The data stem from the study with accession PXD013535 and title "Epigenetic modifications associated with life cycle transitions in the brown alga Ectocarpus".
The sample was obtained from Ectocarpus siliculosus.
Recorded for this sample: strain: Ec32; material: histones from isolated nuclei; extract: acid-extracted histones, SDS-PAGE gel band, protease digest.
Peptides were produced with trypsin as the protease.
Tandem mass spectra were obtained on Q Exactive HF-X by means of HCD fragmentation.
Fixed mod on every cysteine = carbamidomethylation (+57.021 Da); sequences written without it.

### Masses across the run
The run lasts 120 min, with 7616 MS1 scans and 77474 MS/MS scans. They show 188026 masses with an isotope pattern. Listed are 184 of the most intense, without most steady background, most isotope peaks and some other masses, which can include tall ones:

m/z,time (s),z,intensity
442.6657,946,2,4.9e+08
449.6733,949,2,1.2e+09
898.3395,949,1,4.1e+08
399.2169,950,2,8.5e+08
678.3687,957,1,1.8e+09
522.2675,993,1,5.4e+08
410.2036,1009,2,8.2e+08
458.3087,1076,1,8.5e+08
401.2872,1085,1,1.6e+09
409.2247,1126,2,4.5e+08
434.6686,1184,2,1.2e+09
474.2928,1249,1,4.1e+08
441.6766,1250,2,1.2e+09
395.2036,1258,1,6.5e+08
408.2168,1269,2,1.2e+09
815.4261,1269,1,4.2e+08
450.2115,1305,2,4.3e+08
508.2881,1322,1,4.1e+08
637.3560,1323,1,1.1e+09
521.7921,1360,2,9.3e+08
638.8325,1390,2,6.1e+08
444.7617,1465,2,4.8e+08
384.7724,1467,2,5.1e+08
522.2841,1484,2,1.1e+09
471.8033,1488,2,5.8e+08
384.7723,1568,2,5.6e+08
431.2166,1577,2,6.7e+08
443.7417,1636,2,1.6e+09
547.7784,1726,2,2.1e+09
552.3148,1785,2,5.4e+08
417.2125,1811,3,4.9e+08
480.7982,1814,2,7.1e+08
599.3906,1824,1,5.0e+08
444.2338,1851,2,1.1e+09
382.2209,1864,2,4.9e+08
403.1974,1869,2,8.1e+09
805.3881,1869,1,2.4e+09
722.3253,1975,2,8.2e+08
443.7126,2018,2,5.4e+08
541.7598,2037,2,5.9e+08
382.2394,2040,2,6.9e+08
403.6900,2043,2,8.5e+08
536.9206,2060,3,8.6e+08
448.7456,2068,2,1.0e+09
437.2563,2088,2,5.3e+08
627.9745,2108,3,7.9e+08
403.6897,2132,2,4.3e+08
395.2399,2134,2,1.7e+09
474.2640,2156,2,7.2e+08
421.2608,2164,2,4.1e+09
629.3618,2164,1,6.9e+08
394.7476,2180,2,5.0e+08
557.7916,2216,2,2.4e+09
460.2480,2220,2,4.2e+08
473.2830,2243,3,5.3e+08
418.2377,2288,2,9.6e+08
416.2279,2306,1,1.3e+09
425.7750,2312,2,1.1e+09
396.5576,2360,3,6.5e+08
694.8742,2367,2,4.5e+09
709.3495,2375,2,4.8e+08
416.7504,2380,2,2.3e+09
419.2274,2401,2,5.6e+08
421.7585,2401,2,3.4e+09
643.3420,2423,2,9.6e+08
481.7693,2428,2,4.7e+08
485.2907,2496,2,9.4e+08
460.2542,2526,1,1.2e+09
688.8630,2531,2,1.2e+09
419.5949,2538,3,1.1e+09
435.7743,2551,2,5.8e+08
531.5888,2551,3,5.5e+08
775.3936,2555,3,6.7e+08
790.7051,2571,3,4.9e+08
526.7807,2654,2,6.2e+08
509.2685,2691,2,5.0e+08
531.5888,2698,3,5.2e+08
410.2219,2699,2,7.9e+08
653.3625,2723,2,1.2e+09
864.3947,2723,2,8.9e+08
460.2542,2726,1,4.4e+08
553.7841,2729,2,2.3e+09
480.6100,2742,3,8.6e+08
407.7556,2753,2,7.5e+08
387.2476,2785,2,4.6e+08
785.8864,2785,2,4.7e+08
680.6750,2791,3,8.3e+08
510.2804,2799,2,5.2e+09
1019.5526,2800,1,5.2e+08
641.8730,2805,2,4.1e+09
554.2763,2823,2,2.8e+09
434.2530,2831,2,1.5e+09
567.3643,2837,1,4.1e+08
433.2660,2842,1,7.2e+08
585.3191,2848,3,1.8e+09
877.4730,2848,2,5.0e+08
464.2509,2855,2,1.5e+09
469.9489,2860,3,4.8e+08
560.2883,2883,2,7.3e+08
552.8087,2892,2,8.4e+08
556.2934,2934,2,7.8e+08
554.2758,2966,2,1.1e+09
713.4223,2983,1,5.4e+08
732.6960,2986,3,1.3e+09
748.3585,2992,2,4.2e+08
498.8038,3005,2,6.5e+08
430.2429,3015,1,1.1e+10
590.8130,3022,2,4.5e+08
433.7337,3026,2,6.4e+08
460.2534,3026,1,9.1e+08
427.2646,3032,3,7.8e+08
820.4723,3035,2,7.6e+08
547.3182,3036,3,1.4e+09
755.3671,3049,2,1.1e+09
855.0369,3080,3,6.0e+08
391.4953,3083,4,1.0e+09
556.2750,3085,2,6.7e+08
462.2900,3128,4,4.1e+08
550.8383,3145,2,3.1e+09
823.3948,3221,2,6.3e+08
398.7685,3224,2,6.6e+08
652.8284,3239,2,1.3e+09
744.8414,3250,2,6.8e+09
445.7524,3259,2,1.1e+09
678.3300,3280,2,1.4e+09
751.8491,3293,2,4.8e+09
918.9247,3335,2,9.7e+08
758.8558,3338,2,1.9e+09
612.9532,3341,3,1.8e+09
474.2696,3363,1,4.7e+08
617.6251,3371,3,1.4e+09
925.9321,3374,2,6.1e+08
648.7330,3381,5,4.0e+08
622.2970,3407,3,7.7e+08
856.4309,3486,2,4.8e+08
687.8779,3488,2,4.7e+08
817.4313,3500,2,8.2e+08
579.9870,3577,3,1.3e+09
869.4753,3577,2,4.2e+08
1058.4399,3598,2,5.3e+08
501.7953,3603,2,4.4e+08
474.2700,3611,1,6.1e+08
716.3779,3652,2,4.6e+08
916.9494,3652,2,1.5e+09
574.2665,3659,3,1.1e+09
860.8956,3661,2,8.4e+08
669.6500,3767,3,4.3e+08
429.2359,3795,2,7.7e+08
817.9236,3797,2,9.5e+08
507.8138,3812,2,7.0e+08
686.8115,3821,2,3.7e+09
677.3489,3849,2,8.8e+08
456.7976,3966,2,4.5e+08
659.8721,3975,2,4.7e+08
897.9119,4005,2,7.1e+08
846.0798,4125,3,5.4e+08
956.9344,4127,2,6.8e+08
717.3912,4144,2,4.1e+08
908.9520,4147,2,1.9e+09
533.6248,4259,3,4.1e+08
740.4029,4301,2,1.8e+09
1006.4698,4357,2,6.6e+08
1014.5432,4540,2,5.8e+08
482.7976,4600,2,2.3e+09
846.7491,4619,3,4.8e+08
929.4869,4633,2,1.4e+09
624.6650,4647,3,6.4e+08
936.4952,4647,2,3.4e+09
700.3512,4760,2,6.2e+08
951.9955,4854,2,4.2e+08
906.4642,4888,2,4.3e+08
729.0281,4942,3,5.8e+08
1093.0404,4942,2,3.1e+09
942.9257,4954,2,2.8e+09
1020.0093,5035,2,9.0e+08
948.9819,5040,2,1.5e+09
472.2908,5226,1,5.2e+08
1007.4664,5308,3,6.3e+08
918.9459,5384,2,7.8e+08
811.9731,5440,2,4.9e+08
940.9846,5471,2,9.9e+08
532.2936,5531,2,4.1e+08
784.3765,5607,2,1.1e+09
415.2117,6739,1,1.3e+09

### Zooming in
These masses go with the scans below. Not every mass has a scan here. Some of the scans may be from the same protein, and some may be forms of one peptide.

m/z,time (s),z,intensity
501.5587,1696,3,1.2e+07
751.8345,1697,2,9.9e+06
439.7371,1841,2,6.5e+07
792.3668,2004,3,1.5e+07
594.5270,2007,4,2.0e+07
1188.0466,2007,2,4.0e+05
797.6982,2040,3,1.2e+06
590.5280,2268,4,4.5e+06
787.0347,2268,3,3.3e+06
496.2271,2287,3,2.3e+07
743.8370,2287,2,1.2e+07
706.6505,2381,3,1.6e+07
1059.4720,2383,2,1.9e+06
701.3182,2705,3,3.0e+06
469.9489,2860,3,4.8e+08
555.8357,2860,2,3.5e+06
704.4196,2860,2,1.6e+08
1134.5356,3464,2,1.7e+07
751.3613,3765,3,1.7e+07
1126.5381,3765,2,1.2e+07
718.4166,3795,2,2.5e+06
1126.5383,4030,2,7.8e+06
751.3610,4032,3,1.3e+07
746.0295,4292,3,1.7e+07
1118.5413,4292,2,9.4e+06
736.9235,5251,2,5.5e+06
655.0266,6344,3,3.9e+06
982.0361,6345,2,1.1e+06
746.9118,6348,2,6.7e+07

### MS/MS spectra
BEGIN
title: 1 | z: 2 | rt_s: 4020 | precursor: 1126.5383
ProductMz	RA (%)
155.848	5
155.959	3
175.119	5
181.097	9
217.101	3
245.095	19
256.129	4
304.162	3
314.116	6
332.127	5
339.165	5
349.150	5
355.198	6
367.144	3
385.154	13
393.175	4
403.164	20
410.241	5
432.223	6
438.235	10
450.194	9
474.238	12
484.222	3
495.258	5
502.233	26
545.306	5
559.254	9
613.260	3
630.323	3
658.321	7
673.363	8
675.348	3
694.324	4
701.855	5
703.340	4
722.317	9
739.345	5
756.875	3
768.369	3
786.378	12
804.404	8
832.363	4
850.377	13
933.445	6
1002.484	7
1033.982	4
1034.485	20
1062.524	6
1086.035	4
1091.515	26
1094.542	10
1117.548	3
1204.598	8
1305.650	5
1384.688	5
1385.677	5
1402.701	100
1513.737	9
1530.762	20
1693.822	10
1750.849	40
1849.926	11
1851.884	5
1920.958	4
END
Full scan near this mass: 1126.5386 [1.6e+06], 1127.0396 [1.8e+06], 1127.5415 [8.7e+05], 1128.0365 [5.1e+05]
First choice: M[Oxidation]PSAVGYQPTLGTEMGALQER, 99%
Protein: ATP synthase subunit beta, chloroplastic (atpB, D1J7B4)
Fragment matches:
175.12  y1+
181.10  b2-CH4SO+
217.10  a2+
245.10  b2+
256.13  internal-PSA
304.16  y2+
314.12  b3-H2O+
332.13  b3+
339.17  b4-CH4SO+
349.15  internal-GYQ
355.20  internal-PSAV
385.15  b4-H2O+
403.16  b4+
432.22  y3+
438.24  b5-CH4SO+
474.24  a5+
484.22  b5-H2O+
495.26  b6-CH4SO+
502.23  b5+
545.31  y4+
559.25  b6+
658.32  b7-CH4SO+
673.36  y6+
694.32  a7+
701.86  y13++
722.32  b7+
756.88  y14-H2O++
786.38  b8-CH4SO+
804.40  y7+
832.36  b8-H2O+
850.38  b8+
933.45  y8+
1034.49  y9+
1091.52  y10+
1094.54  precursor-CH4SO++
1204.60  y11+
1305.65  y12+
1384.69  y13-H2O+
1385.68  y13-NH3+
1402.70  y13+
1513.74  y14-NH3+
1530.76  y14+
1693.82  y15+
1750.85  y16+
1849.93  y17+
1920.96  y18+

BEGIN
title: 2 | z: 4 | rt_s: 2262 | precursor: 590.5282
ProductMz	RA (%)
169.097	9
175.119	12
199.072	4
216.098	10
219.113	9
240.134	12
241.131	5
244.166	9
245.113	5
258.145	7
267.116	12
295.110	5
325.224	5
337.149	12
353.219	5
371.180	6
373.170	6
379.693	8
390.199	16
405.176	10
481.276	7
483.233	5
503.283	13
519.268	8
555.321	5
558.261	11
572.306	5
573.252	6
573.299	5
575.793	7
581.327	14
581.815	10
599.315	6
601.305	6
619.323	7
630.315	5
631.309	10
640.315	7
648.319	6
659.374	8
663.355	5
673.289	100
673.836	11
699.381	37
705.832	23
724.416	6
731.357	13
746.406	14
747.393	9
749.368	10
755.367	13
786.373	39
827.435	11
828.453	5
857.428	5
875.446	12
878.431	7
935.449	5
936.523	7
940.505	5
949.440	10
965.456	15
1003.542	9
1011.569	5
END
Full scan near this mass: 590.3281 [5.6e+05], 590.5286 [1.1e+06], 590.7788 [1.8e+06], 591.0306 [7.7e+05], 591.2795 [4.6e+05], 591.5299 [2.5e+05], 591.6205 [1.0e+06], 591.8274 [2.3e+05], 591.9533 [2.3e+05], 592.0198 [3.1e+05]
First choice: TREGNDLYMEM[Oxidation]KESGVINEK, 95%
Protein: ATP synthase subunit beta, chloroplastic (atpB, D1J7B4)
Fragment matches:
241.13  b2-NH3+
258.15  y2-H2O+
267.12  internal-YM-CO
295.11  internal-YM
337.15  b6++
373.17  y3-NH3+
390.20  y3+
503.28  y4+
558.26  b5+
575.79  y10++
631.31  y11-H2O++
640.32  y11++
659.37  y6+
673.29  b6+
673.84  y12-CH4SO++
705.83  y12++
746.41  y7+
786.37  b7+
857.43  y8-H2O+
875.45  y8+
949.44  b8+
1003.54  y9+

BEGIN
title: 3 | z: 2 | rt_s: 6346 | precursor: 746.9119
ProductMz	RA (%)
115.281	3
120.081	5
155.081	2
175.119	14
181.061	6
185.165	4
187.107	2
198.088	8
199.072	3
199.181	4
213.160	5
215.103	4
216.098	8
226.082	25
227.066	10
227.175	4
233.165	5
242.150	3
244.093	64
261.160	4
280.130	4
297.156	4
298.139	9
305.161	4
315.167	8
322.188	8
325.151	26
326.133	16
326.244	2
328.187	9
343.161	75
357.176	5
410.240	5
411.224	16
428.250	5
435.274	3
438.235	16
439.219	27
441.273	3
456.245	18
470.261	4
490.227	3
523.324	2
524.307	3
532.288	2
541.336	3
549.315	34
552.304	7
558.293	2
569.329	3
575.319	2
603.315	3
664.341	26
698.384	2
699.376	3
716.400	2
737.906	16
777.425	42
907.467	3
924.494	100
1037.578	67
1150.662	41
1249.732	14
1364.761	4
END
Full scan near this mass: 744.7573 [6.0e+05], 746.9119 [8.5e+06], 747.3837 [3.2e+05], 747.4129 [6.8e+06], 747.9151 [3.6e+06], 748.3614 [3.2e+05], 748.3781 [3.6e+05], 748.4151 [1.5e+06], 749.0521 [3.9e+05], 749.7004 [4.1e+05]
First choice: QDVLLFIDNIFR, 99%
Protein: ATP synthase subunit beta, chloroplastic (atpB, D1J7B4)
Fragment matches:
120.08  immonium F
175.12  y1+
185.17  internal-VL-CO
187.11  internal-DV-CO
199.18  internal-LL-CO
213.16  internal-VL
215.10  internal-DV
216.10  a2+
226.08  b2-H2O+
227.07  b2-NH3+
227.18  internal-LL
233.17  internal-LF-CO
244.09  b2+
261.16  internal-LF
305.16  y2-NH3+
315.17  a3+
322.19  y2+
325.15  b3-H2O+
326.13  b3-NH3+
326.24  internal-VLL
328.19  internal-DVL
343.16  b3+
428.25  a4+
435.27  y3+
438.24  b4-H2O+
439.22  b4-NH3+
441.27  internal-DVLL
456.25  b4+
490.23  internal-FIDN
532.29  y4-NH3+
541.34  a5+
549.32  y4+
552.30  b5-NH3+
569.33  b5+
664.34  y5+
698.38  b6-H2O+
699.38  b6-NH3+
716.40  b6+
737.91  precursor-H2O++
777.43  y6+
907.47  y7-NH3+
924.49  y7+
1037.58  y8+
1150.66  y9+
1249.73  y10+
1364.76  y11+

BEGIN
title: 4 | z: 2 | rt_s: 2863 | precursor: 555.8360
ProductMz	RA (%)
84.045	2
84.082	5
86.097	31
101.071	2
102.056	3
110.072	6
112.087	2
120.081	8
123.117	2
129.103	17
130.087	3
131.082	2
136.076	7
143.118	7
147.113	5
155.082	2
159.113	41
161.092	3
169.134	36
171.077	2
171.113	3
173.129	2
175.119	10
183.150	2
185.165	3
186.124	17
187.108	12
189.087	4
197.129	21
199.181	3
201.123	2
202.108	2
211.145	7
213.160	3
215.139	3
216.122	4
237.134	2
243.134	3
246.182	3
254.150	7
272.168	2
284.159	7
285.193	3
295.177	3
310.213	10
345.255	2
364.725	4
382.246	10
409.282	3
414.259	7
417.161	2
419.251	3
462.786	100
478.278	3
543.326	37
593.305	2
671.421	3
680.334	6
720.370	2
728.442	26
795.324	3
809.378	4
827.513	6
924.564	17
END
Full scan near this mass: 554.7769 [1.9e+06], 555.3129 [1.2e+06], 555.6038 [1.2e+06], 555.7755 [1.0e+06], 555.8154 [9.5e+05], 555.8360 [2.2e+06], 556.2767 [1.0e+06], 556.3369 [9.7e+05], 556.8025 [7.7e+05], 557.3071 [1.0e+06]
First choice: SVPVGKPTLGR, 99%
Protein: ATP synthase subunit beta, chloroplastic (atpB, D1J7B4)
Fragment matches:
84.08  immonium K-NH3
86.10  immonium L/I
112.09  immonium R-NH3
143.12  internal-LG-CO
159.11  a2+
169.13  internal-VP-CO
171.11  internal-LG
175.12  y1+
186.12  internal-GK
187.11  b2+
197.13  internal-VP
215.14  internal-TL
254.15  internal-PVG
272.17  y5++
284.16  b3+
285.19  internal-VGK
364.73  y7++
382.25  internal-PVGK
414.26  y8++
462.79  y9++
543.33  y5+
671.42  y6+
728.44  y7+
827.51  y8+
924.56  y9+

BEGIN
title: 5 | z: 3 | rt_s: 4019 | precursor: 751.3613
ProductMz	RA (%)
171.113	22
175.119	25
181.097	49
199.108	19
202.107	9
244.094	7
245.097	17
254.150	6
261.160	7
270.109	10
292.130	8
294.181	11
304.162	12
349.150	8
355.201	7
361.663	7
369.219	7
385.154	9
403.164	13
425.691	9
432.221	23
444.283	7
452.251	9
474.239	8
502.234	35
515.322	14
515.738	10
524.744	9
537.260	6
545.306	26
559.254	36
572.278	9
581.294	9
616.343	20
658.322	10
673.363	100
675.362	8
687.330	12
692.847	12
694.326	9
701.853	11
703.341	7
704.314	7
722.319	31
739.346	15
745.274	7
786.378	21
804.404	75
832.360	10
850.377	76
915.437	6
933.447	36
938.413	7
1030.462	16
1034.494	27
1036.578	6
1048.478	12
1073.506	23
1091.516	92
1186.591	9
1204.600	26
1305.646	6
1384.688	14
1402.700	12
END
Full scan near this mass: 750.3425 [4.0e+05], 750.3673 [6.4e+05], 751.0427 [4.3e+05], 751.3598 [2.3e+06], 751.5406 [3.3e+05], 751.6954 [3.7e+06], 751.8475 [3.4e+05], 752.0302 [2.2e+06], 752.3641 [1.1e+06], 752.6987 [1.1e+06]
Same neutral mass as scan 1, at another charge and at about the same time. The peaks in common include that scan's y7+, y8+, y9+, y10+, y11+, y12+, y13+ and y13++.
First choice: M[Oxidation]PSAVGYQPTLGTEMGALQER, 98%
Protein: ATP synthase subunit beta, chloroplastic (atpB, D1J7B4)
Fragment matches:
171.11  internal-AV
175.12  y1+
181.10  b2-CH4SO+
199.11  internal-PT
245.10  b2+
292.13  internal-YQ
304.16  y2+
349.15  internal-GYQ
385.15  b4-H2O+
403.16  b4+
432.22  y3+
474.24  a5+
502.23  b5+
537.26  y10-H2O++
545.31  y4+
559.25  b6+
616.34  y5+
658.32  b7-CH4SO+
673.36  y6+
692.85  y13-H2O++
694.33  a7+
701.85  y13++
704.31  b7-H2O+
722.32  b7+
786.38  b8-CH4SO+
804.40  y7+
832.36  b8-H2O+
850.38  b8+
915.44  y8-H2O+
933.45  y8+
1030.46  b10-H2O+
1034.49  y9+
1048.48  b10+
1073.51  y10-H2O+
1091.52  y10+
1186.59  y11-H2O+
1204.60  y11+
1305.65  y12+
1384.69  y13-H2O+
1402.70  y13+

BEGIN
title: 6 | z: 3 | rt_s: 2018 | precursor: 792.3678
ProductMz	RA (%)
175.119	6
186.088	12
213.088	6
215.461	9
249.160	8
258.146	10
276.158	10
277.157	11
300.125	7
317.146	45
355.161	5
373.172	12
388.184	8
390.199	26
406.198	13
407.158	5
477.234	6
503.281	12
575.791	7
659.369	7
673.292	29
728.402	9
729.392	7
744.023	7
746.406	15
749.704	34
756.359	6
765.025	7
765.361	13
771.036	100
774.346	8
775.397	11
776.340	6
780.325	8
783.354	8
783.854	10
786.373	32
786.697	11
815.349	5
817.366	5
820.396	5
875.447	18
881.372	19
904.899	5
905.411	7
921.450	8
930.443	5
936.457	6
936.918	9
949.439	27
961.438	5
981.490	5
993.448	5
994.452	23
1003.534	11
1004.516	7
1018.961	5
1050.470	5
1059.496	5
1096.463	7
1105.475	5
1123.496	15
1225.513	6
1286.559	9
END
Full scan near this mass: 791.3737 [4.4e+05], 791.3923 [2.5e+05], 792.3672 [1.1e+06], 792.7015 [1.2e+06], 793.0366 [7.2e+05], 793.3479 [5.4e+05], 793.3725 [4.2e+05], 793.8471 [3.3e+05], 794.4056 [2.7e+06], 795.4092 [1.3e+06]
Compared with scan 2, this peptide measures about 16.00 Da heavier. Shared peaks include that scan's b8+, y3+, y4+, y6+, y7+, y8+, y9+ and y10++.
First choice: TREGNDLYM[Oxidation]EM[Oxidation]KESGVINEK, 99%
Protein: ATP synthase subunit beta, chloroplastic (atpB, D1J7B4)
Fragment matches:
258.15  y2-H2O+
276.16  y2+
373.17  y3-NH3+
390.20  y3+
503.28  y4+
575.79  y10++
659.37  y6+
673.29  b6+
728.40  y7-H2O+
729.39  y7-NH3+
746.41  y7+
771.04  precursor-CH4SO+++
786.37  b7+
786.70  precursor-NH3+++
815.35  b13++
875.45  y8+
936.92  b16++
949.44  b8+
993.45  b17++
1003.53  y9+
1050.47  b18++
1096.46  b9+
1225.51  b10+
Likely interfering peptide: NANYELTDDM[Oxidation]QQK, 2+, precursor 793.35. Ions: b2+ 186.09, y7+ 881.37, y8+ 994.45, y9+ 1123.50, y10+ 1286.56

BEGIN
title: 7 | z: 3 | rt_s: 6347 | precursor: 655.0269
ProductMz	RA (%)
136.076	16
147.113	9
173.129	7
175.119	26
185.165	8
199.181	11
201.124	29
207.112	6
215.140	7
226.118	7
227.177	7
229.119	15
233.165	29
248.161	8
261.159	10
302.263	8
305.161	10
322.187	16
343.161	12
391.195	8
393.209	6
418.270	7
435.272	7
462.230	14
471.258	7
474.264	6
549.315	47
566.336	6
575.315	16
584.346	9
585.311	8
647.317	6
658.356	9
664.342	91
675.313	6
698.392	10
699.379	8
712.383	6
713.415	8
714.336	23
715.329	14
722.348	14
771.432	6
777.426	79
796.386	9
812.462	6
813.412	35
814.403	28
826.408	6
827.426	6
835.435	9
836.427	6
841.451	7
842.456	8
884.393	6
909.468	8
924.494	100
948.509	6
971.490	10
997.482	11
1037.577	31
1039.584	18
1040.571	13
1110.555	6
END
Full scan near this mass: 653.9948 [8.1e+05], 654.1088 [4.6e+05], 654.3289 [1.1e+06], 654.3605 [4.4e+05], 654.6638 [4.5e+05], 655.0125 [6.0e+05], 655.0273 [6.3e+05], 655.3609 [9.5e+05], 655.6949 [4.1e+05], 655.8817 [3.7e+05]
Against scan 3, this peptide measures about 470.25 Da heavier. Recurring here: scan 3's y1+, y2+, y3+, y4+, y5+, y6+, y7+ and y8+. Moved by the same mass: scan 3's b2+ to 714.34 (b6+ here), b3+ to 813.41 (b7+ here), b5+ to 1039.58 (b9+ here).
First choice: DINKQDVLLFIDNIFR, 99%
Protein: ATP synthase subunit beta, chloroplastic (atpB, D1J7B4)
Fragment matches:
175.12  y1+
199.18  internal-LL-CO
201.12  a2+
227.18  internal-LL
229.12  b2+
233.17  internal-LF-CO
261.16  internal-LF
305.16  y2-NH3+
322.19  y2+
343.16  b3+
435.27  y3+
471.26  b4+
549.32  y4+
585.31  b10-NH3++
647.32  y5-NH3+
664.34  y5+
714.34  b6+
777.43  y6+
796.39  b7-NH3+
813.41  b7+
909.47  b8-NH3+
924.49  y7+
1037.58  y8+
1039.58  b9+

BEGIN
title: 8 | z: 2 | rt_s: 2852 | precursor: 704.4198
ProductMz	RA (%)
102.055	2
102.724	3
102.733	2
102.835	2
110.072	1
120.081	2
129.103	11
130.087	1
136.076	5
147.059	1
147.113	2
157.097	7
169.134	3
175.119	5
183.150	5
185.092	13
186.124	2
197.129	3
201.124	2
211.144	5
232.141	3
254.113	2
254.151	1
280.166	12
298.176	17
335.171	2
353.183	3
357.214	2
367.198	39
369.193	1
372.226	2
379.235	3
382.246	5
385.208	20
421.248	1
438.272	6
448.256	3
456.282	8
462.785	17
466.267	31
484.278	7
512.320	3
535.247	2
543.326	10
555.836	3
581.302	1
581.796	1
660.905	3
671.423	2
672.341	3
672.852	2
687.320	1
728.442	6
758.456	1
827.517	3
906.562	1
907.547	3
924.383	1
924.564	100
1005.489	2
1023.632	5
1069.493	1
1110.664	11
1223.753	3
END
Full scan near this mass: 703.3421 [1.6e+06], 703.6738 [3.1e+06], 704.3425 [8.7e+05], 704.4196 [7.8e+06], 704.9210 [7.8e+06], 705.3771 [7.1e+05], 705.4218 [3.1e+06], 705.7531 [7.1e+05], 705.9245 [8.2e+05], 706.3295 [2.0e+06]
Relative to scan 4, the neutral mass is about 297.17 Da heavier. The two peak together, so the shorter may have broken off the longer in the ion source. Recurring here: scan 4's y1+, y5+, y6+, y7+, y8+, y9+ and y9++. Moved by the same mass: scan 4's b2+ to 484.28 (b5+ here).
First choice: SPISVPVGKPTLGR, 99%
Protein: ATP synthase subunit beta, chloroplastic (atpB, D1J7B4)
Fragment matches:
157.10  a2+
169.13  internal-VP-CO
175.12  y1+
183.15  internal-PI-CO
185.09  b2+
186.12  internal-GK
197.13  internal-VP
201.12  internal-IS
211.14  internal-PI
232.14  y2+
254.15  internal-PVG
280.17  b3-H2O+
298.18  b3+
357.21  a4+
367.20  b4-H2O+
382.25  internal-PVGK
385.21  b4+
456.28  a5+
462.79  y9++
466.27  b5-H2O+
484.28  b5+
512.32  y10++
543.33  y5+
555.84  y11++
660.91  y13++
671.42  y6+
728.44  y7+
827.52  y8+
924.56  y9+
1023.63  y10+
1110.66  y11+
1223.75  y12+

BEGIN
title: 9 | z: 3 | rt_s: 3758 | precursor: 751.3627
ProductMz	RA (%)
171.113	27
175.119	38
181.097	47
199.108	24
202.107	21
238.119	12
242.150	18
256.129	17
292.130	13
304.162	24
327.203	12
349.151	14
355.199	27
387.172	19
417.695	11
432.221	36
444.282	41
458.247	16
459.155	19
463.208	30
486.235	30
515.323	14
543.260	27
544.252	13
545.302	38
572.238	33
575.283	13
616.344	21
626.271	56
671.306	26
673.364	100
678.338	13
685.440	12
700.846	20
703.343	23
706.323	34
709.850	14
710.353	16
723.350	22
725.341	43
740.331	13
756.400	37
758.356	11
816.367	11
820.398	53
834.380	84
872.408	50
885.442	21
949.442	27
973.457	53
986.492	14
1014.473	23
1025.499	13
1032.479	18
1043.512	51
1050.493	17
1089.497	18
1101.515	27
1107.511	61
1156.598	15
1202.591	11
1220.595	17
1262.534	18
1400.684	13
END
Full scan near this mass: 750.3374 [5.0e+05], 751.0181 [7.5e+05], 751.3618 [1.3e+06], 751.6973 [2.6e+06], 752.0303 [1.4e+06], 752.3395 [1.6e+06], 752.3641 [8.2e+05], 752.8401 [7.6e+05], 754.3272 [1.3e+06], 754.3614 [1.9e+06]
The same precursor as scan 5, but 4 min earlier. A modification may sit on another residue here, which would move the fragments between the two sites. Shared peaks include scan 5's y1+, y2+, y3+, y4+, y5+ and y6+.
First choice: MPSAVGYQPTLGTEM[Oxidation]GALQER, 99%
Protein: ATP synthase subunit beta, chloroplastic (atpB, D1J7B4)
Fragment matches:
171.11  internal-AV
175.12  y1+
181.10  internal-PT-H2O
199.11  internal-PT
238.12  internal-PSA-H2O
242.15  internal-LQ
256.13  internal-PSA
292.13  internal-YQ
304.16  y2+
349.15  internal-GYQ
355.20  internal-PSAV
387.17  b4+
432.22  y3+
458.25  a5+
486.24  b5+
543.26  b6+
545.30  y4+
575.28  internal-PSAVGY
616.34  y5+
673.36  y6+
700.85  y13-H2O++
706.32  b7+
709.85  y13++
710.35  y13++ isotope
756.40  y7-CH4SO+
816.37  b8-H2O+
820.40  y7+
834.38  b8+
885.44  y8-CH4SO+
949.44  y8+
986.49  y9-CH4SO+
1014.47  b10-H2O+
1032.48  b10+
1043.51  y10-CH4SO+
1050.49  y9+
1089.50  y10-H2O+
1107.51  y10+
1156.60  y11-CH4SO+
1202.59  b12+
1220.60  y11+
1400.68  y13-H2O+

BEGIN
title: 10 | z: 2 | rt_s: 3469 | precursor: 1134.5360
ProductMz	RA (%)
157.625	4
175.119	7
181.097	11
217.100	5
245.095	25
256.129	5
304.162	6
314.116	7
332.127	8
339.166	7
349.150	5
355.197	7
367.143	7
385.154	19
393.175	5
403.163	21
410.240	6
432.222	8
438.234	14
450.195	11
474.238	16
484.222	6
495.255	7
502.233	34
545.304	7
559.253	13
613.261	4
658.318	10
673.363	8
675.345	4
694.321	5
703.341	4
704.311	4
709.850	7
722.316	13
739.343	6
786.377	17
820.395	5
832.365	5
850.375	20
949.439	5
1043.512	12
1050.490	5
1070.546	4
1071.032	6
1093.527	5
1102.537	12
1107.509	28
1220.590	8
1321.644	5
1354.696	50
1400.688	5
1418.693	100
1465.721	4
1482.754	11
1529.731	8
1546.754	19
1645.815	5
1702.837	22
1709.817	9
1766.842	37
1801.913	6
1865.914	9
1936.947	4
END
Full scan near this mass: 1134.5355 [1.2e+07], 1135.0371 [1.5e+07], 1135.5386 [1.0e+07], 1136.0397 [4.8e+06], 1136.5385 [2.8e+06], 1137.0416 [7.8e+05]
Compared with scan 9, the neutral mass is about 15.99 Da heavier. The peaks in common include scan 9's y4+, y6+, y7+, y8+, y9+, y10+, y11+ and y13++. Shifted by that mass: that scan's b4+ to 403.16, b5+ to 502.23, b6+ to 559.25, b7+ to 722.32, b8+ to 850.38.
First choice: M[Oxidation]PSAVGYQPTLGTEM[Oxidation]GALQER, 99%
Protein: ATP synthase subunit beta, chloroplastic (atpB, D1J7B4)
Fragment matches:
175.12  y1+
181.10  b2-CH4SO+
217.10  a2+
245.10  b2+
256.13  internal-PSA
304.16  y2+
314.12  b3-H2O+
332.13  b3+
339.17  b4-CH4SO+
349.15  internal-GYQ
355.20  internal-PSAV
385.15  b4-H2O+
403.16  b4+
432.22  y3+
438.23  b5-CH4SO+
474.24  a5+
484.22  b5-H2O+
495.26  b6-CH4SO+
502.23  b5+
545.30  y4+
559.25  b6+
658.32  b7-CH4SO+
673.36  y6+
694.32  a7+
704.31  b7-H2O+
709.85  y13++
722.32  b7+
786.38  b8-CH4SO+
820.40  y7+
832.37  b8-H2O+
850.38  b8+
949.44  y8+
1043.51  y10-CH4SO+
1050.49  y9+
1102.54  precursor-CH4SO++
1107.51  y10+
1220.59  y11+
1321.64  y12+
1354.70  y13-CH4SO+
1400.69  y13-H2O+
1418.69  y13+
1482.75  y14-CH4SO+
1529.73  y14-NH3+
1546.75  y14+
1645.82  y15-CH4SO+
1702.84  y16-CH4SO+
1709.82  y15+
1766.84  y16+
1801.91  y17-CH4SO+
1865.91  y17+
1936.95  y18+

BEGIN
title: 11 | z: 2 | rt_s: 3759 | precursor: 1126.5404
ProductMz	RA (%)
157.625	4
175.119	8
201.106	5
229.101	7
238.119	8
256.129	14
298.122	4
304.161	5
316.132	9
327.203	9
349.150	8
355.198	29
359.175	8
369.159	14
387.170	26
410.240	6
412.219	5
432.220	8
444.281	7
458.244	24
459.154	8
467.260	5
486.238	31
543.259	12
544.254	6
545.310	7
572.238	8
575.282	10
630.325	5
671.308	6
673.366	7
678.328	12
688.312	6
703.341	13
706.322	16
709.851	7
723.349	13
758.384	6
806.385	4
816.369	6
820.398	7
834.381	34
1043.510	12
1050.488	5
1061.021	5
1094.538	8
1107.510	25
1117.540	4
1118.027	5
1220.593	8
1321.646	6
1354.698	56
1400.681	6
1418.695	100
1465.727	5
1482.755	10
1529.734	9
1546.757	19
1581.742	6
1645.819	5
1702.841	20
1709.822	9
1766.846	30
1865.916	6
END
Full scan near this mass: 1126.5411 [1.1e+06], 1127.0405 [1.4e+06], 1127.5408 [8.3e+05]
Same neutral mass as scan 9, at another charge and at about the same time. Shared peaks include that scan's y3+, y4+, y6+, y7+, y9+, y10+, y11+ and y13++.
First choice: MPSAVGYQPTLGTEM[Oxidation]GALQER, 99%
Protein: ATP synthase subunit beta, chloroplastic (atpB, D1J7B4)
Fragment matches:
175.12  y1+
201.11  a2+
229.10  b2+
238.12  internal-PSA-H2O
256.13  internal-PSA
298.12  b3-H2O+
304.16  y2+
316.13  b3+
349.15  internal-GYQ
355.20  internal-PSAV
359.18  a4+
369.16  b4-H2O+
387.17  b4+
412.22  internal-PSAVG
432.22  y3+
458.24  a5+
486.24  b5+
543.26  b6+
545.31  y4+
575.28  internal-PSAVGY
673.37  y6+
678.33  a7+
688.31  b7-H2O+
706.32  b7+
709.85  y13++
806.39  a8+
816.37  b8-H2O+
820.40  y7+
834.38  b8+
1043.51  y10-CH4SO+
1050.49  y9+
1061.02  y20++
1094.54  precursor-CH4SO++
1107.51  y10+
1117.54  precursor-H2O++
1118.03  precursor-NH3++
1220.59  y11+
1321.65  y12+
1354.70  y13-CH4SO+
1400.68  y13-H2O+
1418.70  y13+
1482.76  y14-CH4SO+
1529.73  y14-NH3+
1546.76  y14+
1645.82  y15-CH4SO+
1702.84  y16-CH4SO+
1709.82  y15+
1766.85  y16+
1865.92  y17+

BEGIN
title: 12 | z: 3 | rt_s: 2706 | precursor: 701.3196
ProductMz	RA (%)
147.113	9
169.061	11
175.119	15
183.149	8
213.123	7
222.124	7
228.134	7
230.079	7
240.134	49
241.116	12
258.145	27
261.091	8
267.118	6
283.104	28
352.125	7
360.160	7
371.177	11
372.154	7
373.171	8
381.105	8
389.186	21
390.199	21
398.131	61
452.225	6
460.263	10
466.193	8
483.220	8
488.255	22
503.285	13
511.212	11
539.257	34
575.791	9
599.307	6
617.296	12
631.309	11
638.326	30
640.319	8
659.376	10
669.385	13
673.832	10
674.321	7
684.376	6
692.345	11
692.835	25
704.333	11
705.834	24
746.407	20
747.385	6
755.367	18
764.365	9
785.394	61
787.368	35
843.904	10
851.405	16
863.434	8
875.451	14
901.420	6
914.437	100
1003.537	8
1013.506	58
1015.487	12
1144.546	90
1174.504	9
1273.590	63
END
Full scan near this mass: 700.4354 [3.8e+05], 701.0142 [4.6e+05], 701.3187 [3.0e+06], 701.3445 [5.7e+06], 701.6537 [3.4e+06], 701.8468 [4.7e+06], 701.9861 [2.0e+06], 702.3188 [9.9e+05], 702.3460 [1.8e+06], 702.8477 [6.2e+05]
Against scan 2, this peptide measures about 257.15 Da lighter. The peaks in common include scan 2's y4+, y6+, y7+, y8+, y9+, y10++, y11++ and y12++.
First choice: EGNDLYMEM[Oxidation]KESGVINEK, 95%
Protein: ATP synthase subunit beta, chloroplastic (atpB, D1J7B4)
Fragment matches:
147.11  y1+
169.06  b2-H2O+
258.15  y2-H2O+
283.10  b3-H2O+
373.17  y3-NH3+
390.20  y3+
398.13  b4-H2O+
503.29  y4+
511.21  b5-H2O+
575.79  y10++
631.31  y11-H2O++
640.32  y11++
659.38  y6+
673.83  y12-CH4SO++
705.83  y12++
746.41  y7+
755.37  y13-CH4SO++
787.37  y13++
843.90  y14++
875.45  y8+
901.42  y15++
1003.54  y9+
Likely interfering peptide: KEMVEFVSNYR, 2+, precursor 701.35. Ions: y1+ 175.12, b3+ 389.19, y3+ 452.23, b4+ 488.26, y4+ 539.26, b5+ 617.30, y5+ 638.33, b6+ 764.37, y6+ 785.39, b7+ 863.43, y7+ 914.44, y8+ 1013.51, y9+ 1144.55, y10+ 1273.59

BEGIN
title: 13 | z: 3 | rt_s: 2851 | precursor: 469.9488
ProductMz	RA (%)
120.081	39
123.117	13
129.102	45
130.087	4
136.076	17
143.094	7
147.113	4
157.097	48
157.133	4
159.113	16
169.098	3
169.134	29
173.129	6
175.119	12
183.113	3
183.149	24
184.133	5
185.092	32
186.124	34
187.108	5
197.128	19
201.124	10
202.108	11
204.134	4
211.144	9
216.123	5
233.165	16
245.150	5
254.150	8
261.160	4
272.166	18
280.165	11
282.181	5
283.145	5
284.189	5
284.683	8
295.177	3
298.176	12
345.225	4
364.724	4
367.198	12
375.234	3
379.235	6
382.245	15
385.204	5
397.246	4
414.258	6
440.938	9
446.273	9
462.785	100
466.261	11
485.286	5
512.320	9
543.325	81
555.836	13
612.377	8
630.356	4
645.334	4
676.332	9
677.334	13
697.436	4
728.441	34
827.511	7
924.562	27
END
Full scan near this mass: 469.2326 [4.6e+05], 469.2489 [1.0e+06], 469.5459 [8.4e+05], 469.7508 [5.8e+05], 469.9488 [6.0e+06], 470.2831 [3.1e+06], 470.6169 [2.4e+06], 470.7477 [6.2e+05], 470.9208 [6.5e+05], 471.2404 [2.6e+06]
The same neutral mass as scan 8, at another charge and at about the same time. Shared peaks include scan 8's y1+, y5+, y7+, y8+, y9+, y9++, y10++ and y11++.
First choice: SPISVPVGKPTLGR, 99%
Protein: ATP synthase subunit beta, chloroplastic (atpB, D1J7B4)
Fragment matches:
157.10  a2+
159.11  internal-SV-CO
169.10  internal-SV-H2O
169.13  internal-VP-CO
173.13  internal-IS-CO
175.12  y1+
183.11  internal-IS-H2O
183.15  internal-PI-CO
185.09  b2+
186.12  internal-GK
187.11  internal-SV
197.13  internal-VP
201.12  internal-IS
211.14  internal-PI
254.15  internal-PVG
272.17  y5++
280.17  b3-H2O+
298.18  b3+
345.23  y3+
364.72  y7++
367.20  b4-H2O+
382.25  internal-PVGK
385.20  b4+
397.25  internal-PISV
414.26  y8++
440.94  y13+++
446.27  y4+
462.79  y9++
466.26  b5-H2O+
512.32  y10++
543.33  y5+
555.84  y11++
612.38  y12++
728.44  y7+
827.51  y8+
924.56  y9+

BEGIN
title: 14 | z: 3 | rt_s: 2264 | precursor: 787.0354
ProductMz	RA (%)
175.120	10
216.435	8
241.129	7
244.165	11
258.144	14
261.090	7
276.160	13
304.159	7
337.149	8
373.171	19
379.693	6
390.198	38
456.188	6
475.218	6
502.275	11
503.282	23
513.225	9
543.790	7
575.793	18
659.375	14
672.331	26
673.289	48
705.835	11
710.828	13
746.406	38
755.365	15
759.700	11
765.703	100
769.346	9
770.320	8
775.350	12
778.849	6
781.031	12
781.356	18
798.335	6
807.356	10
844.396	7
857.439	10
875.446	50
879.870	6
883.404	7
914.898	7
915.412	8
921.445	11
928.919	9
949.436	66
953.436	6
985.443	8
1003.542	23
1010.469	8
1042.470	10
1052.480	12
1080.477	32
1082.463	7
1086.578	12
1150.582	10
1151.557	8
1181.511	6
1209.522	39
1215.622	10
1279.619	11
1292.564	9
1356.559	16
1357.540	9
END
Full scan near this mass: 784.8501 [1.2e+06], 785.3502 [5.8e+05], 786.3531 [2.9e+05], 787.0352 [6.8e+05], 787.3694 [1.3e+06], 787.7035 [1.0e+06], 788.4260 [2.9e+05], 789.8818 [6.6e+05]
The same neutral mass as scan 2, in a different charge state and at about the same time. Shared peaks include that scan's y3+, y4+, y6+, y7+, y8+, y9+, y10++ and y12++.
First choice: TREGNDLYMEM[Oxidation]KESGVINEK, 99%
Protein: ATP synthase subunit beta, chloroplastic (atpB, D1J7B4)
Fragment matches:
241.13  b2-NH3+
258.14  y2-H2O+
261.09  internal-ME
337.15  b6++
373.17  y3-NH3+
390.20  y3+
475.22  b8++
502.28  y9++
503.28  y4+
543.79  y10-CH4SO++
575.79  y10++
659.38  y6+
673.29  b6+
705.84  y12++
746.41  y7+
765.70  precursor-CH4SO+++
769.35  b7-NH3+
778.85  y13-NH3++
781.03  precursor-H2O+++
781.36  precursor-NH3+++
807.36  b13++
857.44  y8-H2O+
875.45  y8+
921.45  a8+
928.92  b16++
949.44  b8+
985.44  b17++
1003.54  y9+
1042.47  b18++
1052.48  a9+
1080.48  b9+
1086.58  y10-CH4SO+
1150.58  y10+
1209.52  b10+
1215.62  y11-CH4SO+
1279.62  y11+
1292.56  b11-CH4SO+
1356.56  b11+

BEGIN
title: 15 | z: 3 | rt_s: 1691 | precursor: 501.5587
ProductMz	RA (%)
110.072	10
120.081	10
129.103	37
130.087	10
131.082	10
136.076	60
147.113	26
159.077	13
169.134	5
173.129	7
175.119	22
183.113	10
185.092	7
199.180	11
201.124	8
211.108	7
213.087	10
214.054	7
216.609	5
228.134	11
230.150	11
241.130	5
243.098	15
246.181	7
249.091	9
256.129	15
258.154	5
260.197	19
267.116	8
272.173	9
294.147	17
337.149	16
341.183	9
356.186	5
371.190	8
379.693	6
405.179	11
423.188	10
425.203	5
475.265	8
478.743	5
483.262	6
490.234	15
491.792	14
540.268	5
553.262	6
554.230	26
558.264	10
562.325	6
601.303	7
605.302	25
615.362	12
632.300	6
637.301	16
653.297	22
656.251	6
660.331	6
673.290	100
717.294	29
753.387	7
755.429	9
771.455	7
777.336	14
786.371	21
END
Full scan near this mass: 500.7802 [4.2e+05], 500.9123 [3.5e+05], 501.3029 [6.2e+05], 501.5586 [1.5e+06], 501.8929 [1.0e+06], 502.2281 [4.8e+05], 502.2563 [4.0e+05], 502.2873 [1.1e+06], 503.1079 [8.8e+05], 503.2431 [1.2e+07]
Compared with scan 2, this peptide measures about 856.43 Da lighter. Recurring here: scan 2's b5+, b6+, b6++ and b7+. Moved by the same mass: that scan's y9+ to 147.11 (y1+ here).
First choice: TREGNDLYMEM[Oxidation]K, 99%
Protein: ATP synthase subunit beta, chloroplastic (atpB, D1J7B4)
Fragment matches:
129.10  y1-H2O+
130.09  y1-NH3+
136.08  immonium Y
147.11  y1+
230.15  y2-CH4SO+
241.13  b2-NH3+
258.15  b2+
294.15  y2+
337.15  b6++
405.18  y3-H2O+
423.19  y3+
490.23  y4-CH4SO+
554.23  y4+
558.26  b5+
653.30  y5-CH4SO+
673.29  b6+
717.29  y5+
786.37  b7+

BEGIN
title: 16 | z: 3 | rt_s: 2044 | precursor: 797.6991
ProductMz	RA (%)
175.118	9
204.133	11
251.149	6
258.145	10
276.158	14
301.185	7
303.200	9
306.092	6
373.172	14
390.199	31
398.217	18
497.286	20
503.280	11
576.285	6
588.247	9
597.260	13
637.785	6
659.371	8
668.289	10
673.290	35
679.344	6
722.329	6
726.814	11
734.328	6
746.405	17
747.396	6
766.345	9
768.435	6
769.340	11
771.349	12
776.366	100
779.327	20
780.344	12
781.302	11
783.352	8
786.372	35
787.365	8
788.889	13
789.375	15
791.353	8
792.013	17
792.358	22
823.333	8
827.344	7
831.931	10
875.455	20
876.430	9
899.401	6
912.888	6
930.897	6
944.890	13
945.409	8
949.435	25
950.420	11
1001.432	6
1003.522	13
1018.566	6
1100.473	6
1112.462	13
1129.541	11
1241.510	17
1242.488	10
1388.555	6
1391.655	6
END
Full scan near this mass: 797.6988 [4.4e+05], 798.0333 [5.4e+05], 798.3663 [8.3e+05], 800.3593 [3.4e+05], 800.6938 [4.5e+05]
Against scan 6, this peptide measures about 15.99 Da heavier. Shared peaks include scan 6's b8+, y2+, y3+, y4+, y6+, y7+, y8+ and y9+. Moved by the same mass, divided by the ion's charge: that scan's b9+ to 1112.46, b10+ to 1241.51, b13++ to 823.33, b17++ to 1001.43.
First choice: TREGNDLYM[Dioxidation]EM[Oxidation]KESGVINEK, 90%
Protein: ATP synthase subunit beta, chloroplastic (atpB, D1J7B4)
Fragment matches:
258.15  y2-H2O+
276.16  y2+
373.17  y3-NH3+
390.20  y3+
503.28  y4+
659.37  y6+
673.29  b6+
746.41  y7+
769.34  b7-NH3+
776.37  precursor-CH4SO+++
786.37  b7+
792.01  precursor-NH3+++
823.33  b13++
875.46  y8+
944.89  b16++
949.44  b8+
1001.43  b17++
1003.52  y9+
1112.46  b9+
1241.51  b10+
1388.56  b11+

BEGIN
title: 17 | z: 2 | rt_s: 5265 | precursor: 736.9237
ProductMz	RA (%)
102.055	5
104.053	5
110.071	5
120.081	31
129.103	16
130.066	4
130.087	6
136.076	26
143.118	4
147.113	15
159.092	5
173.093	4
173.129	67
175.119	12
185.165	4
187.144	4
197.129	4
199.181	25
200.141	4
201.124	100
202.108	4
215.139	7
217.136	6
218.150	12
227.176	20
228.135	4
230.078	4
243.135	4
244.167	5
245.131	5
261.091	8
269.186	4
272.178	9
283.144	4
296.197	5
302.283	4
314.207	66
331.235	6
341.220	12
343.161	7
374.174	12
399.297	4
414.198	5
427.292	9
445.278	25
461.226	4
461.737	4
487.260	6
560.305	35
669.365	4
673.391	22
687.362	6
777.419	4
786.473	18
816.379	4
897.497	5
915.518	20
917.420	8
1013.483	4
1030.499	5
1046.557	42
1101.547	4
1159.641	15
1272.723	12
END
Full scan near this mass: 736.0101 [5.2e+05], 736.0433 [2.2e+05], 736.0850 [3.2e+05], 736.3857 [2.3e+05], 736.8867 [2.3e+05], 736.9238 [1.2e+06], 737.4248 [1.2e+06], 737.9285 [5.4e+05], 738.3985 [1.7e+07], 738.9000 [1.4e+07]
First choice: TVLIMELIN[Deamidated]NIAK, 98%
Protein: ATP synthase subunit beta, chloroplastic (atpB, D1J7B4)
Fragment matches:
102.06  immonium E
104.05  immonium M
129.10  y1-H2O+
130.09  y1-NH3+
147.11  y1+
173.13  a2+
199.18  internal-LI-CO
200.14  y2-H2O+
201.12  b2+
215.14  internal-EL-CO
217.14  internal-IM-CO
218.15  y2+
227.18  internal-LI
228.14  internal-NI
230.08  internal-N[Deamidated]N
243.14  internal-EL
245.13  internal-IM
261.09  internal-ME
296.20  b3-H2O+
314.21  b3+
331.24  y3+
343.16  internal-IN[Deamidated]N
374.17  internal-IME
399.30  a4+
414.20  internal-N[Deamidated]NIA
427.29  b4+
445.28  y4+
487.26  internal-LIME
560.31  y5+
669.37  b6-H2O+
673.39  y6+
786.47  y7+
915.52  y8+
1046.56  y9+
1159.64  y10+
1272.72  y11+

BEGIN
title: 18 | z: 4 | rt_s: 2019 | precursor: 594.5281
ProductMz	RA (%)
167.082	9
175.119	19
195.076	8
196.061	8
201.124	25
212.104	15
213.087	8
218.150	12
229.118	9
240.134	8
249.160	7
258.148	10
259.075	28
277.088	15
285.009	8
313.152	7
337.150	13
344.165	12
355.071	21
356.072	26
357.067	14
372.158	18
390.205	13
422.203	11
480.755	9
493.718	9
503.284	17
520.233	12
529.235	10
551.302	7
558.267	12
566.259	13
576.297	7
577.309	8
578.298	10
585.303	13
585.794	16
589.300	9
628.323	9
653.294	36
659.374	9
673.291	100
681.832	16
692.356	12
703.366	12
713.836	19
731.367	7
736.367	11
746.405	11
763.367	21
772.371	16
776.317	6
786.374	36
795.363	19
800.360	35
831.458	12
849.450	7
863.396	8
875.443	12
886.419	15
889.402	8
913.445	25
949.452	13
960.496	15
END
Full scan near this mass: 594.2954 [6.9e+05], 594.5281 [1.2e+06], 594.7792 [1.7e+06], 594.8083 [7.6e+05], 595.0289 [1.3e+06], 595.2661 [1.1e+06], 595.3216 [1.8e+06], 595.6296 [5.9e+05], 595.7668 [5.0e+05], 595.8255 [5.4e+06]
The same neutral mass as scan 6, at another charge and at about the same time. Recurring here: that scan's b6+, b7+, b8+, y3+, y4+, y6+, y7+ and y8+.
First choice: TREGNDLYM[Oxidation]EM[Oxidation]KESGVINEK, 90%
Protein: ATP synthase subunit beta, chloroplastic (atpB, D1J7B4)
Fragment matches:
258.15  y2-H2O+
337.15  b6++
390.21  y3+
503.28  y4+
558.27  b5+
659.37  y6+
673.29  b6+
681.83  y12-CH4SO++
713.84  y12++
746.41  y7+
763.37  y13-CH4SO++
786.37  b7+
795.36  y13++
875.44  y8+
949.45  b8+

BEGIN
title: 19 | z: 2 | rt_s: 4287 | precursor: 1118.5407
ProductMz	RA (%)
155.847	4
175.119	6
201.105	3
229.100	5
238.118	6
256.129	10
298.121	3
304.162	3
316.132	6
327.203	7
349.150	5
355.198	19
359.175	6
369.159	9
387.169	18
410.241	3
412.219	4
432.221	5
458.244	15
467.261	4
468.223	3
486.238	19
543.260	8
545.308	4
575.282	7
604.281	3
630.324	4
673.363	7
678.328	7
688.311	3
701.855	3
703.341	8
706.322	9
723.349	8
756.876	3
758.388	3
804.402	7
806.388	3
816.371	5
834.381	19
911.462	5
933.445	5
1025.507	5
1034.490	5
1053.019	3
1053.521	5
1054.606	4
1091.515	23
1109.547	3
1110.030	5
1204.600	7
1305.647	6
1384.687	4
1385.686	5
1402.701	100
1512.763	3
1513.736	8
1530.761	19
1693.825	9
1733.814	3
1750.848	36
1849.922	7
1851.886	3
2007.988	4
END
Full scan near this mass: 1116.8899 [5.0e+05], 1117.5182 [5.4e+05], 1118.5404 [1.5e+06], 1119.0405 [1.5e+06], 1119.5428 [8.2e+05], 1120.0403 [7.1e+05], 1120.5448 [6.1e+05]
Compared with scan 1, the neutral mass is about 16.00 Da lighter. Shared peaks include scan 1's y11+, y12+, y13+, y13++, y14+, y15+, y16+ and y17+. Moved by the same mass: scan 1's b2+ to 229.10, b3+ to 316.13, b4+ to 387.17, b5+ to 486.24, b6+ to 543.26.
First choice: MPSAVGYQPTLGTEMGALQER, 99%
Protein: ATP synthase subunit beta, chloroplastic (atpB, D1J7B4)
Fragment matches:
175.12  y1+
201.11  a2+
229.10  b2+
238.12  internal-PSA-H2O
256.13  internal-PSA
298.12  b3-H2O+
304.16  y2+
316.13  b3+
349.15  internal-GYQ
355.20  internal-PSAV
359.18  a4+
369.16  b4-H2O+
387.17  b4+
412.22  internal-PSAVG
432.22  y3+
458.24  a5+
468.22  b5-H2O+
486.24  b5+
543.26  b6+
545.31  y4+
575.28  internal-PSAVGY
673.36  y6+
678.33  a7+
688.31  b7-H2O+
701.86  y13++
706.32  b7+
756.88  y14-H2O++
804.40  y7+
806.39  a8+
816.37  b8-H2O+
834.38  b8+
933.45  y8+
1034.49  y9+
1053.02  y20++
1053.52  y20++ isotope
1091.52  y10+
1110.03  precursor-NH3++
1204.60  y11+
1305.65  y12+
1384.69  y13-H2O+
1385.69  y13-NH3+
1402.70  y13+
1513.74  y14-NH3+
1530.76  y14+
1693.83  y15+
1733.81  y16-NH3+
1750.85  y16+
1849.92  y17+
2007.99  y19+

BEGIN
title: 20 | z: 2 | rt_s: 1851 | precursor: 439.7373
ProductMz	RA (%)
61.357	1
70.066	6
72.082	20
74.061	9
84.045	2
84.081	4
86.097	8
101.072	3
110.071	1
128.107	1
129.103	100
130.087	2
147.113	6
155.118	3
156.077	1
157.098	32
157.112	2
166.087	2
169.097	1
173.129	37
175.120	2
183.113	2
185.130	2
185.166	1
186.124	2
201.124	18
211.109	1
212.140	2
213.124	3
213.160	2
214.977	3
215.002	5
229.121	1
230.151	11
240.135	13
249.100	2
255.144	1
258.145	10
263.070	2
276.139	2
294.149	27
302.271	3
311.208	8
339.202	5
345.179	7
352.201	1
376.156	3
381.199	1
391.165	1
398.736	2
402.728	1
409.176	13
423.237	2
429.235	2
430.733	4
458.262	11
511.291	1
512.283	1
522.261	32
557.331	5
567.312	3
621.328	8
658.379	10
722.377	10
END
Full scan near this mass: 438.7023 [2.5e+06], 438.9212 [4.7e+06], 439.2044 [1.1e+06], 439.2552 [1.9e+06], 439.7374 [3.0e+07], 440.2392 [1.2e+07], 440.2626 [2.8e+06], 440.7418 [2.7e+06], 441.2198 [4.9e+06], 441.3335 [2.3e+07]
First choice: GVTVIDM[Oxidation]K, 99%
Protein: ATP synthase subunit beta, chloroplastic (atpB, D1J7B4)
Fragment matches:
72.08  immonium V
74.06  immonium T
84.08  immonium K-NH3
86.10  immonium L/I
129.10  a2+
130.09  y1-NH3+
147.11  y1+
157.10  b2+
173.13  internal-VT-CO
183.11  internal-VT-H2O
185.17  internal-VI-CO
201.12  internal-VT
213.16  internal-VI
229.12  internal-ID
230.15  a3+
240.14  b3-H2O+
258.15  b3+
263.07  internal-DM[Oxidation]
276.14  y2-H2O+
294.15  y2+
339.20  b4-H2O+
345.18  y3-CH4SO+
376.16  internal-IDM[Oxidation]
391.17  y3-H2O+
409.18  y3+
429.24  internal-TVID
430.73  precursor-H2O++
458.26  y4-CH4SO+
522.26  y4+
557.33  y5-CH4SO+
567.31  b6-H2O+
621.33  y5+
658.38  y6-CH4SO+
722.38  y6+

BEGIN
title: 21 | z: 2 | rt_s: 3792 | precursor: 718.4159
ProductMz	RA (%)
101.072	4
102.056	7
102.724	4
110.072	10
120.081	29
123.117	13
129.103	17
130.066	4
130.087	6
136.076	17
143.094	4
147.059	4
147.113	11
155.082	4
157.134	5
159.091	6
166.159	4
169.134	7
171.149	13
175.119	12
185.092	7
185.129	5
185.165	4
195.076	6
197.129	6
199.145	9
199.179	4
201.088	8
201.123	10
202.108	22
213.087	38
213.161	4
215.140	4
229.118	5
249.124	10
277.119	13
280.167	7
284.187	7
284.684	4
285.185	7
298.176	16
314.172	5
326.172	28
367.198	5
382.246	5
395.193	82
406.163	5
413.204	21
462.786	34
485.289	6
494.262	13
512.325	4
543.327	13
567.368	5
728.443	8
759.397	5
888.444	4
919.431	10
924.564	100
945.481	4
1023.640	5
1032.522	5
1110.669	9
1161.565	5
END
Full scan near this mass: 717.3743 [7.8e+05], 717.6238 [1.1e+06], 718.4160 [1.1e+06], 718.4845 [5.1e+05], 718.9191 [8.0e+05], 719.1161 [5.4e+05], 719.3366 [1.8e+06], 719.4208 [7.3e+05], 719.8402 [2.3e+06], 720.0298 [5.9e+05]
Against scan 8, the neutral mass is about 27.99 Da heavier. The peaks in common include scan 8's y1+, y5+, y7+, y9+, y9++, y10+, y10++ and y11+. Moved by the same mass: that scan's b2+ to 213.09, b3+ to 326.17, b4+ to 413.20.
First choice: [Formyl]-SPISVPVGKPTLGR, 75% or S[Formyl]PISVPVGKPTLGR, 10%
Protein: ATP synthase subunit beta, chloroplastic (atpB, D1J7B4)
Fragment matches, assuming the first:
169.13  internal-VP-CO
175.12  y1+
185.09  a2+
195.08  b2-H2O+
197.13  internal-VP
201.12  internal-IS
213.09  b2+
215.14  internal-TL
298.18  a3+
326.17  b3+
382.25  internal-PVGK
395.19  b4-H2O+
413.20  b4+
462.79  y9++
494.26  b5-H2O+
512.33  y10++
543.33  y5+
728.44  y7+
924.56  y9+
1023.64  y10+
1110.67  y11+

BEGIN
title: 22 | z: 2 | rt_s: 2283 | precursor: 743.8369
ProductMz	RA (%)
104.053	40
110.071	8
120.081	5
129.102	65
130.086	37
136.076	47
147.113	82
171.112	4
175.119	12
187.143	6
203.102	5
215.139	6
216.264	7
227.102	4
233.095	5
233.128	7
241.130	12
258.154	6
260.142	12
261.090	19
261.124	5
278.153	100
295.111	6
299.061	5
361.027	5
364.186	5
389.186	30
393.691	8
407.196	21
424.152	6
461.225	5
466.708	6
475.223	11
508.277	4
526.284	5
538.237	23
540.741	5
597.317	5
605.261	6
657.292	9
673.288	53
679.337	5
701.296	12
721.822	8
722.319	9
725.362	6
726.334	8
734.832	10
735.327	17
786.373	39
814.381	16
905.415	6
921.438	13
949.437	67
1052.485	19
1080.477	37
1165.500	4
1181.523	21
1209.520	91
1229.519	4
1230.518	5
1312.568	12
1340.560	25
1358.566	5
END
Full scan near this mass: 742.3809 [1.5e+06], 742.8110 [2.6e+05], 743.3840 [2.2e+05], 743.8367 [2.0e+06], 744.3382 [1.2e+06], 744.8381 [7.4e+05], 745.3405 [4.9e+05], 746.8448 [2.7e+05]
Relative to scan 15, this peptide measures about 16.00 Da lighter. Recurring here: scan 15's b2+, b6+, b7+ and y1+. Moved by the same mass: that scan's y2+ to 278.15, y3+ to 407.20, y4+ to 538.24, y5+ to 701.30.
First choice: TREGNDLYMEMK, 99%
Protein: ATP synthase subunit beta, chloroplastic (atpB, D1J7B4)
Fragment matches:
104.05  immonium M
129.10  y1-H2O+
130.09  y1-NH3+
136.08  immonium Y
147.11  y1+
233.10  internal-ME-CO
241.13  b2-NH3+
258.15  b2+
260.14  y2-H2O+
261.09  internal-ME
261.12  y2-NH3+
278.15  y2+
295.11  internal-YM
389.19  y3-H2O+
393.69  b7++
407.20  y3+
424.15  internal-YME
466.71  b8-NH3++
475.22  b8++
538.24  y4+
540.74  b9++
605.26  b10++
673.29  b6+
701.30  y5+
734.83  precursor-H2O++
735.33  precursor-NH3++
786.37  b7+
814.38  y6+
921.44  a8+
949.44  b8+
1052.49  a9+
1080.48  b9+
1181.52  a10+
1209.52  b10+
1229.52  y10+
1230.52  y10+ isotope
1312.57  a11+
1340.56  b11+

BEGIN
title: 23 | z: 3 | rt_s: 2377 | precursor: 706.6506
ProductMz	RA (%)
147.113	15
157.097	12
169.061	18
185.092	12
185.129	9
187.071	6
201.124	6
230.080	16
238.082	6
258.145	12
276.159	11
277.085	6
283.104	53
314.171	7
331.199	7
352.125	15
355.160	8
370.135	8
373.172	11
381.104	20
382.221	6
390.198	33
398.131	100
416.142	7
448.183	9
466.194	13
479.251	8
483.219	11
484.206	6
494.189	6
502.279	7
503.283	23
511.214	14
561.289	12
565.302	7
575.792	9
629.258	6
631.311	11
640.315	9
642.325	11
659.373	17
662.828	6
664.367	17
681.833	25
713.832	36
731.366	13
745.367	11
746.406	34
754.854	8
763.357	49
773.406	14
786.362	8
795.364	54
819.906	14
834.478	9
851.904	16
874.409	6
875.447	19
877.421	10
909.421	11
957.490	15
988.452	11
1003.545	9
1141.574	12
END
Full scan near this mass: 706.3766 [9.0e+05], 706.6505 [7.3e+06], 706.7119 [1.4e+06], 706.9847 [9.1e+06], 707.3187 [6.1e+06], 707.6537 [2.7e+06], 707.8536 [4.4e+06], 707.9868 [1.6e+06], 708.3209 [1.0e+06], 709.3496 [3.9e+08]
Compared with scan 12, this peptide measures about 15.99 Da heavier. Shared peaks include scan 12's y3+, y4+, y6+, y7+, y8+, y9+, y10++ and y11++. Shifted by that mass, divided by the ion's charge: scan 12's y12++ to 713.83, y13++ to 795.36, y14++ to 851.90, y15++ to 909.42.
First choice: EGNDLYM[Oxidation]EM[Oxidation]KESGVINEK, 99%
Protein: ATP synthase subunit beta, chloroplastic (atpB, D1J7B4)
Fragment matches:
147.11  y1+
157.10  internal-GV
169.06  b2-H2O+
187.07  b2+
230.08  internal-ND
258.15  y2-H2O+
276.16  y2+
277.09  internal-M[Oxidation]E
283.10  b3-H2O+
373.17  y3-NH3+
390.20  y3+
398.13  b4-H2O+
416.14  b4+
502.28  y9++
503.28  y4+
511.21  b5-H2O+
575.79  y10++
631.31  y11-H2O++
640.32  y11++
659.37  y6+
681.83  y12-CH4SO++
713.83  y12++
746.41  y7+
786.36  y13-H2O++
795.36  y13++
819.91  y14-CH4SO++
851.90  y14++
875.45  y8+
877.42  y15-CH4SO++
909.42  y15++
1003.55  y9+

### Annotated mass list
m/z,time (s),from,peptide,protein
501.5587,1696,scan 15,TREGNDLYMEM[Oxidation]K,atpB
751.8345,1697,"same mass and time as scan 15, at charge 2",TREGNDLYMEM[Oxidation]K,atpB
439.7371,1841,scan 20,GVTVIDM[Oxidation]K,atpB
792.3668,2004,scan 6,TREGNDLYM[Oxidation]EM[Oxidation]KESGVINEK,atpB
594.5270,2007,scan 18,TREGNDLYM[Oxidation]EM[Oxidation]KESGVINEK,atpB
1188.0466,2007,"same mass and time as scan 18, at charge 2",TREGNDLYM[Oxidation]EM[Oxidation]KESGVINEK,atpB
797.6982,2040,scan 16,TREGNDLYM[Dioxidation]EM[Oxidation]KESGVINEK,atpB
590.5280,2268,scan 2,TREGNDLYMEM[Oxidation]KESGVINEK,atpB
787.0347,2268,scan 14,TREGNDLYMEM[Oxidation]KESGVINEK,atpB
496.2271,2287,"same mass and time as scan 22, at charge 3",TREGNDLYMEMK,atpB
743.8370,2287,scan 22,TREGNDLYMEMK,atpB
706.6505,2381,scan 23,EGNDLYM[Oxidation]EM[Oxidation]KESGVINEK,atpB
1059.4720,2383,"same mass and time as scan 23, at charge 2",EGNDLYM[Oxidation]EM[Oxidation]KESGVINEK,atpB
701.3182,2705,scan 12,EGNDLYMEM[Oxidation]KESGVINEK,atpB
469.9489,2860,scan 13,SPISVPVGKPTLGR,atpB
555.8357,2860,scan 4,SVPVGKPTLGR,atpB
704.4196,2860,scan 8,SPISVPVGKPTLGR,atpB
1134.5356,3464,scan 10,M[Oxidation]PSAVGYQPTLGTEM[Oxidation]GALQER,atpB
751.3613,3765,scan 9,MPSAVGYQPTLGTEM[Oxidation]GALQER,atpB
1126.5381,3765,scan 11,MPSAVGYQPTLGTEM[Oxidation]GALQER,atpB
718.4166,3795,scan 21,[Formyl]-SPISVPVGKPTLGR (site uncertain),atpB
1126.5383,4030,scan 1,M[Oxidation]PSAVGYQPTLGTEMGALQER,atpB
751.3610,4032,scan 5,M[Oxidation]PSAVGYQPTLGTEMGALQER,atpB
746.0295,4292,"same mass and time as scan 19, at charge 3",MPSAVGYQPTLGTEMGALQER,atpB
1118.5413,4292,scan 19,MPSAVGYQPTLGTEMGALQER,atpB
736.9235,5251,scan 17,TVLIMELIN[Deamidated]NIAK,atpB
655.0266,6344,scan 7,DINKQDVLLFIDNIFR,atpB
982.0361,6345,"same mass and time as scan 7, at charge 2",DINKQDVLLFIDNIFR,atpB
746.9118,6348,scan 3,QDVLLFIDNIFR,atpB

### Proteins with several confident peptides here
- Scans 1, 2, 3, 4, 5, 6, 7, 8, 9, 10, 11, 12, 13, 14, 15, 16, 17, 18, 19, 20, 21, 22 and 23: 10 peptides of ATP synthase subunit beta, chloroplastic (atpB, D1J7B4). These scans cover residues 77-98, 168-180, 195-214, 251-266 and 281-301 of its 481 residues.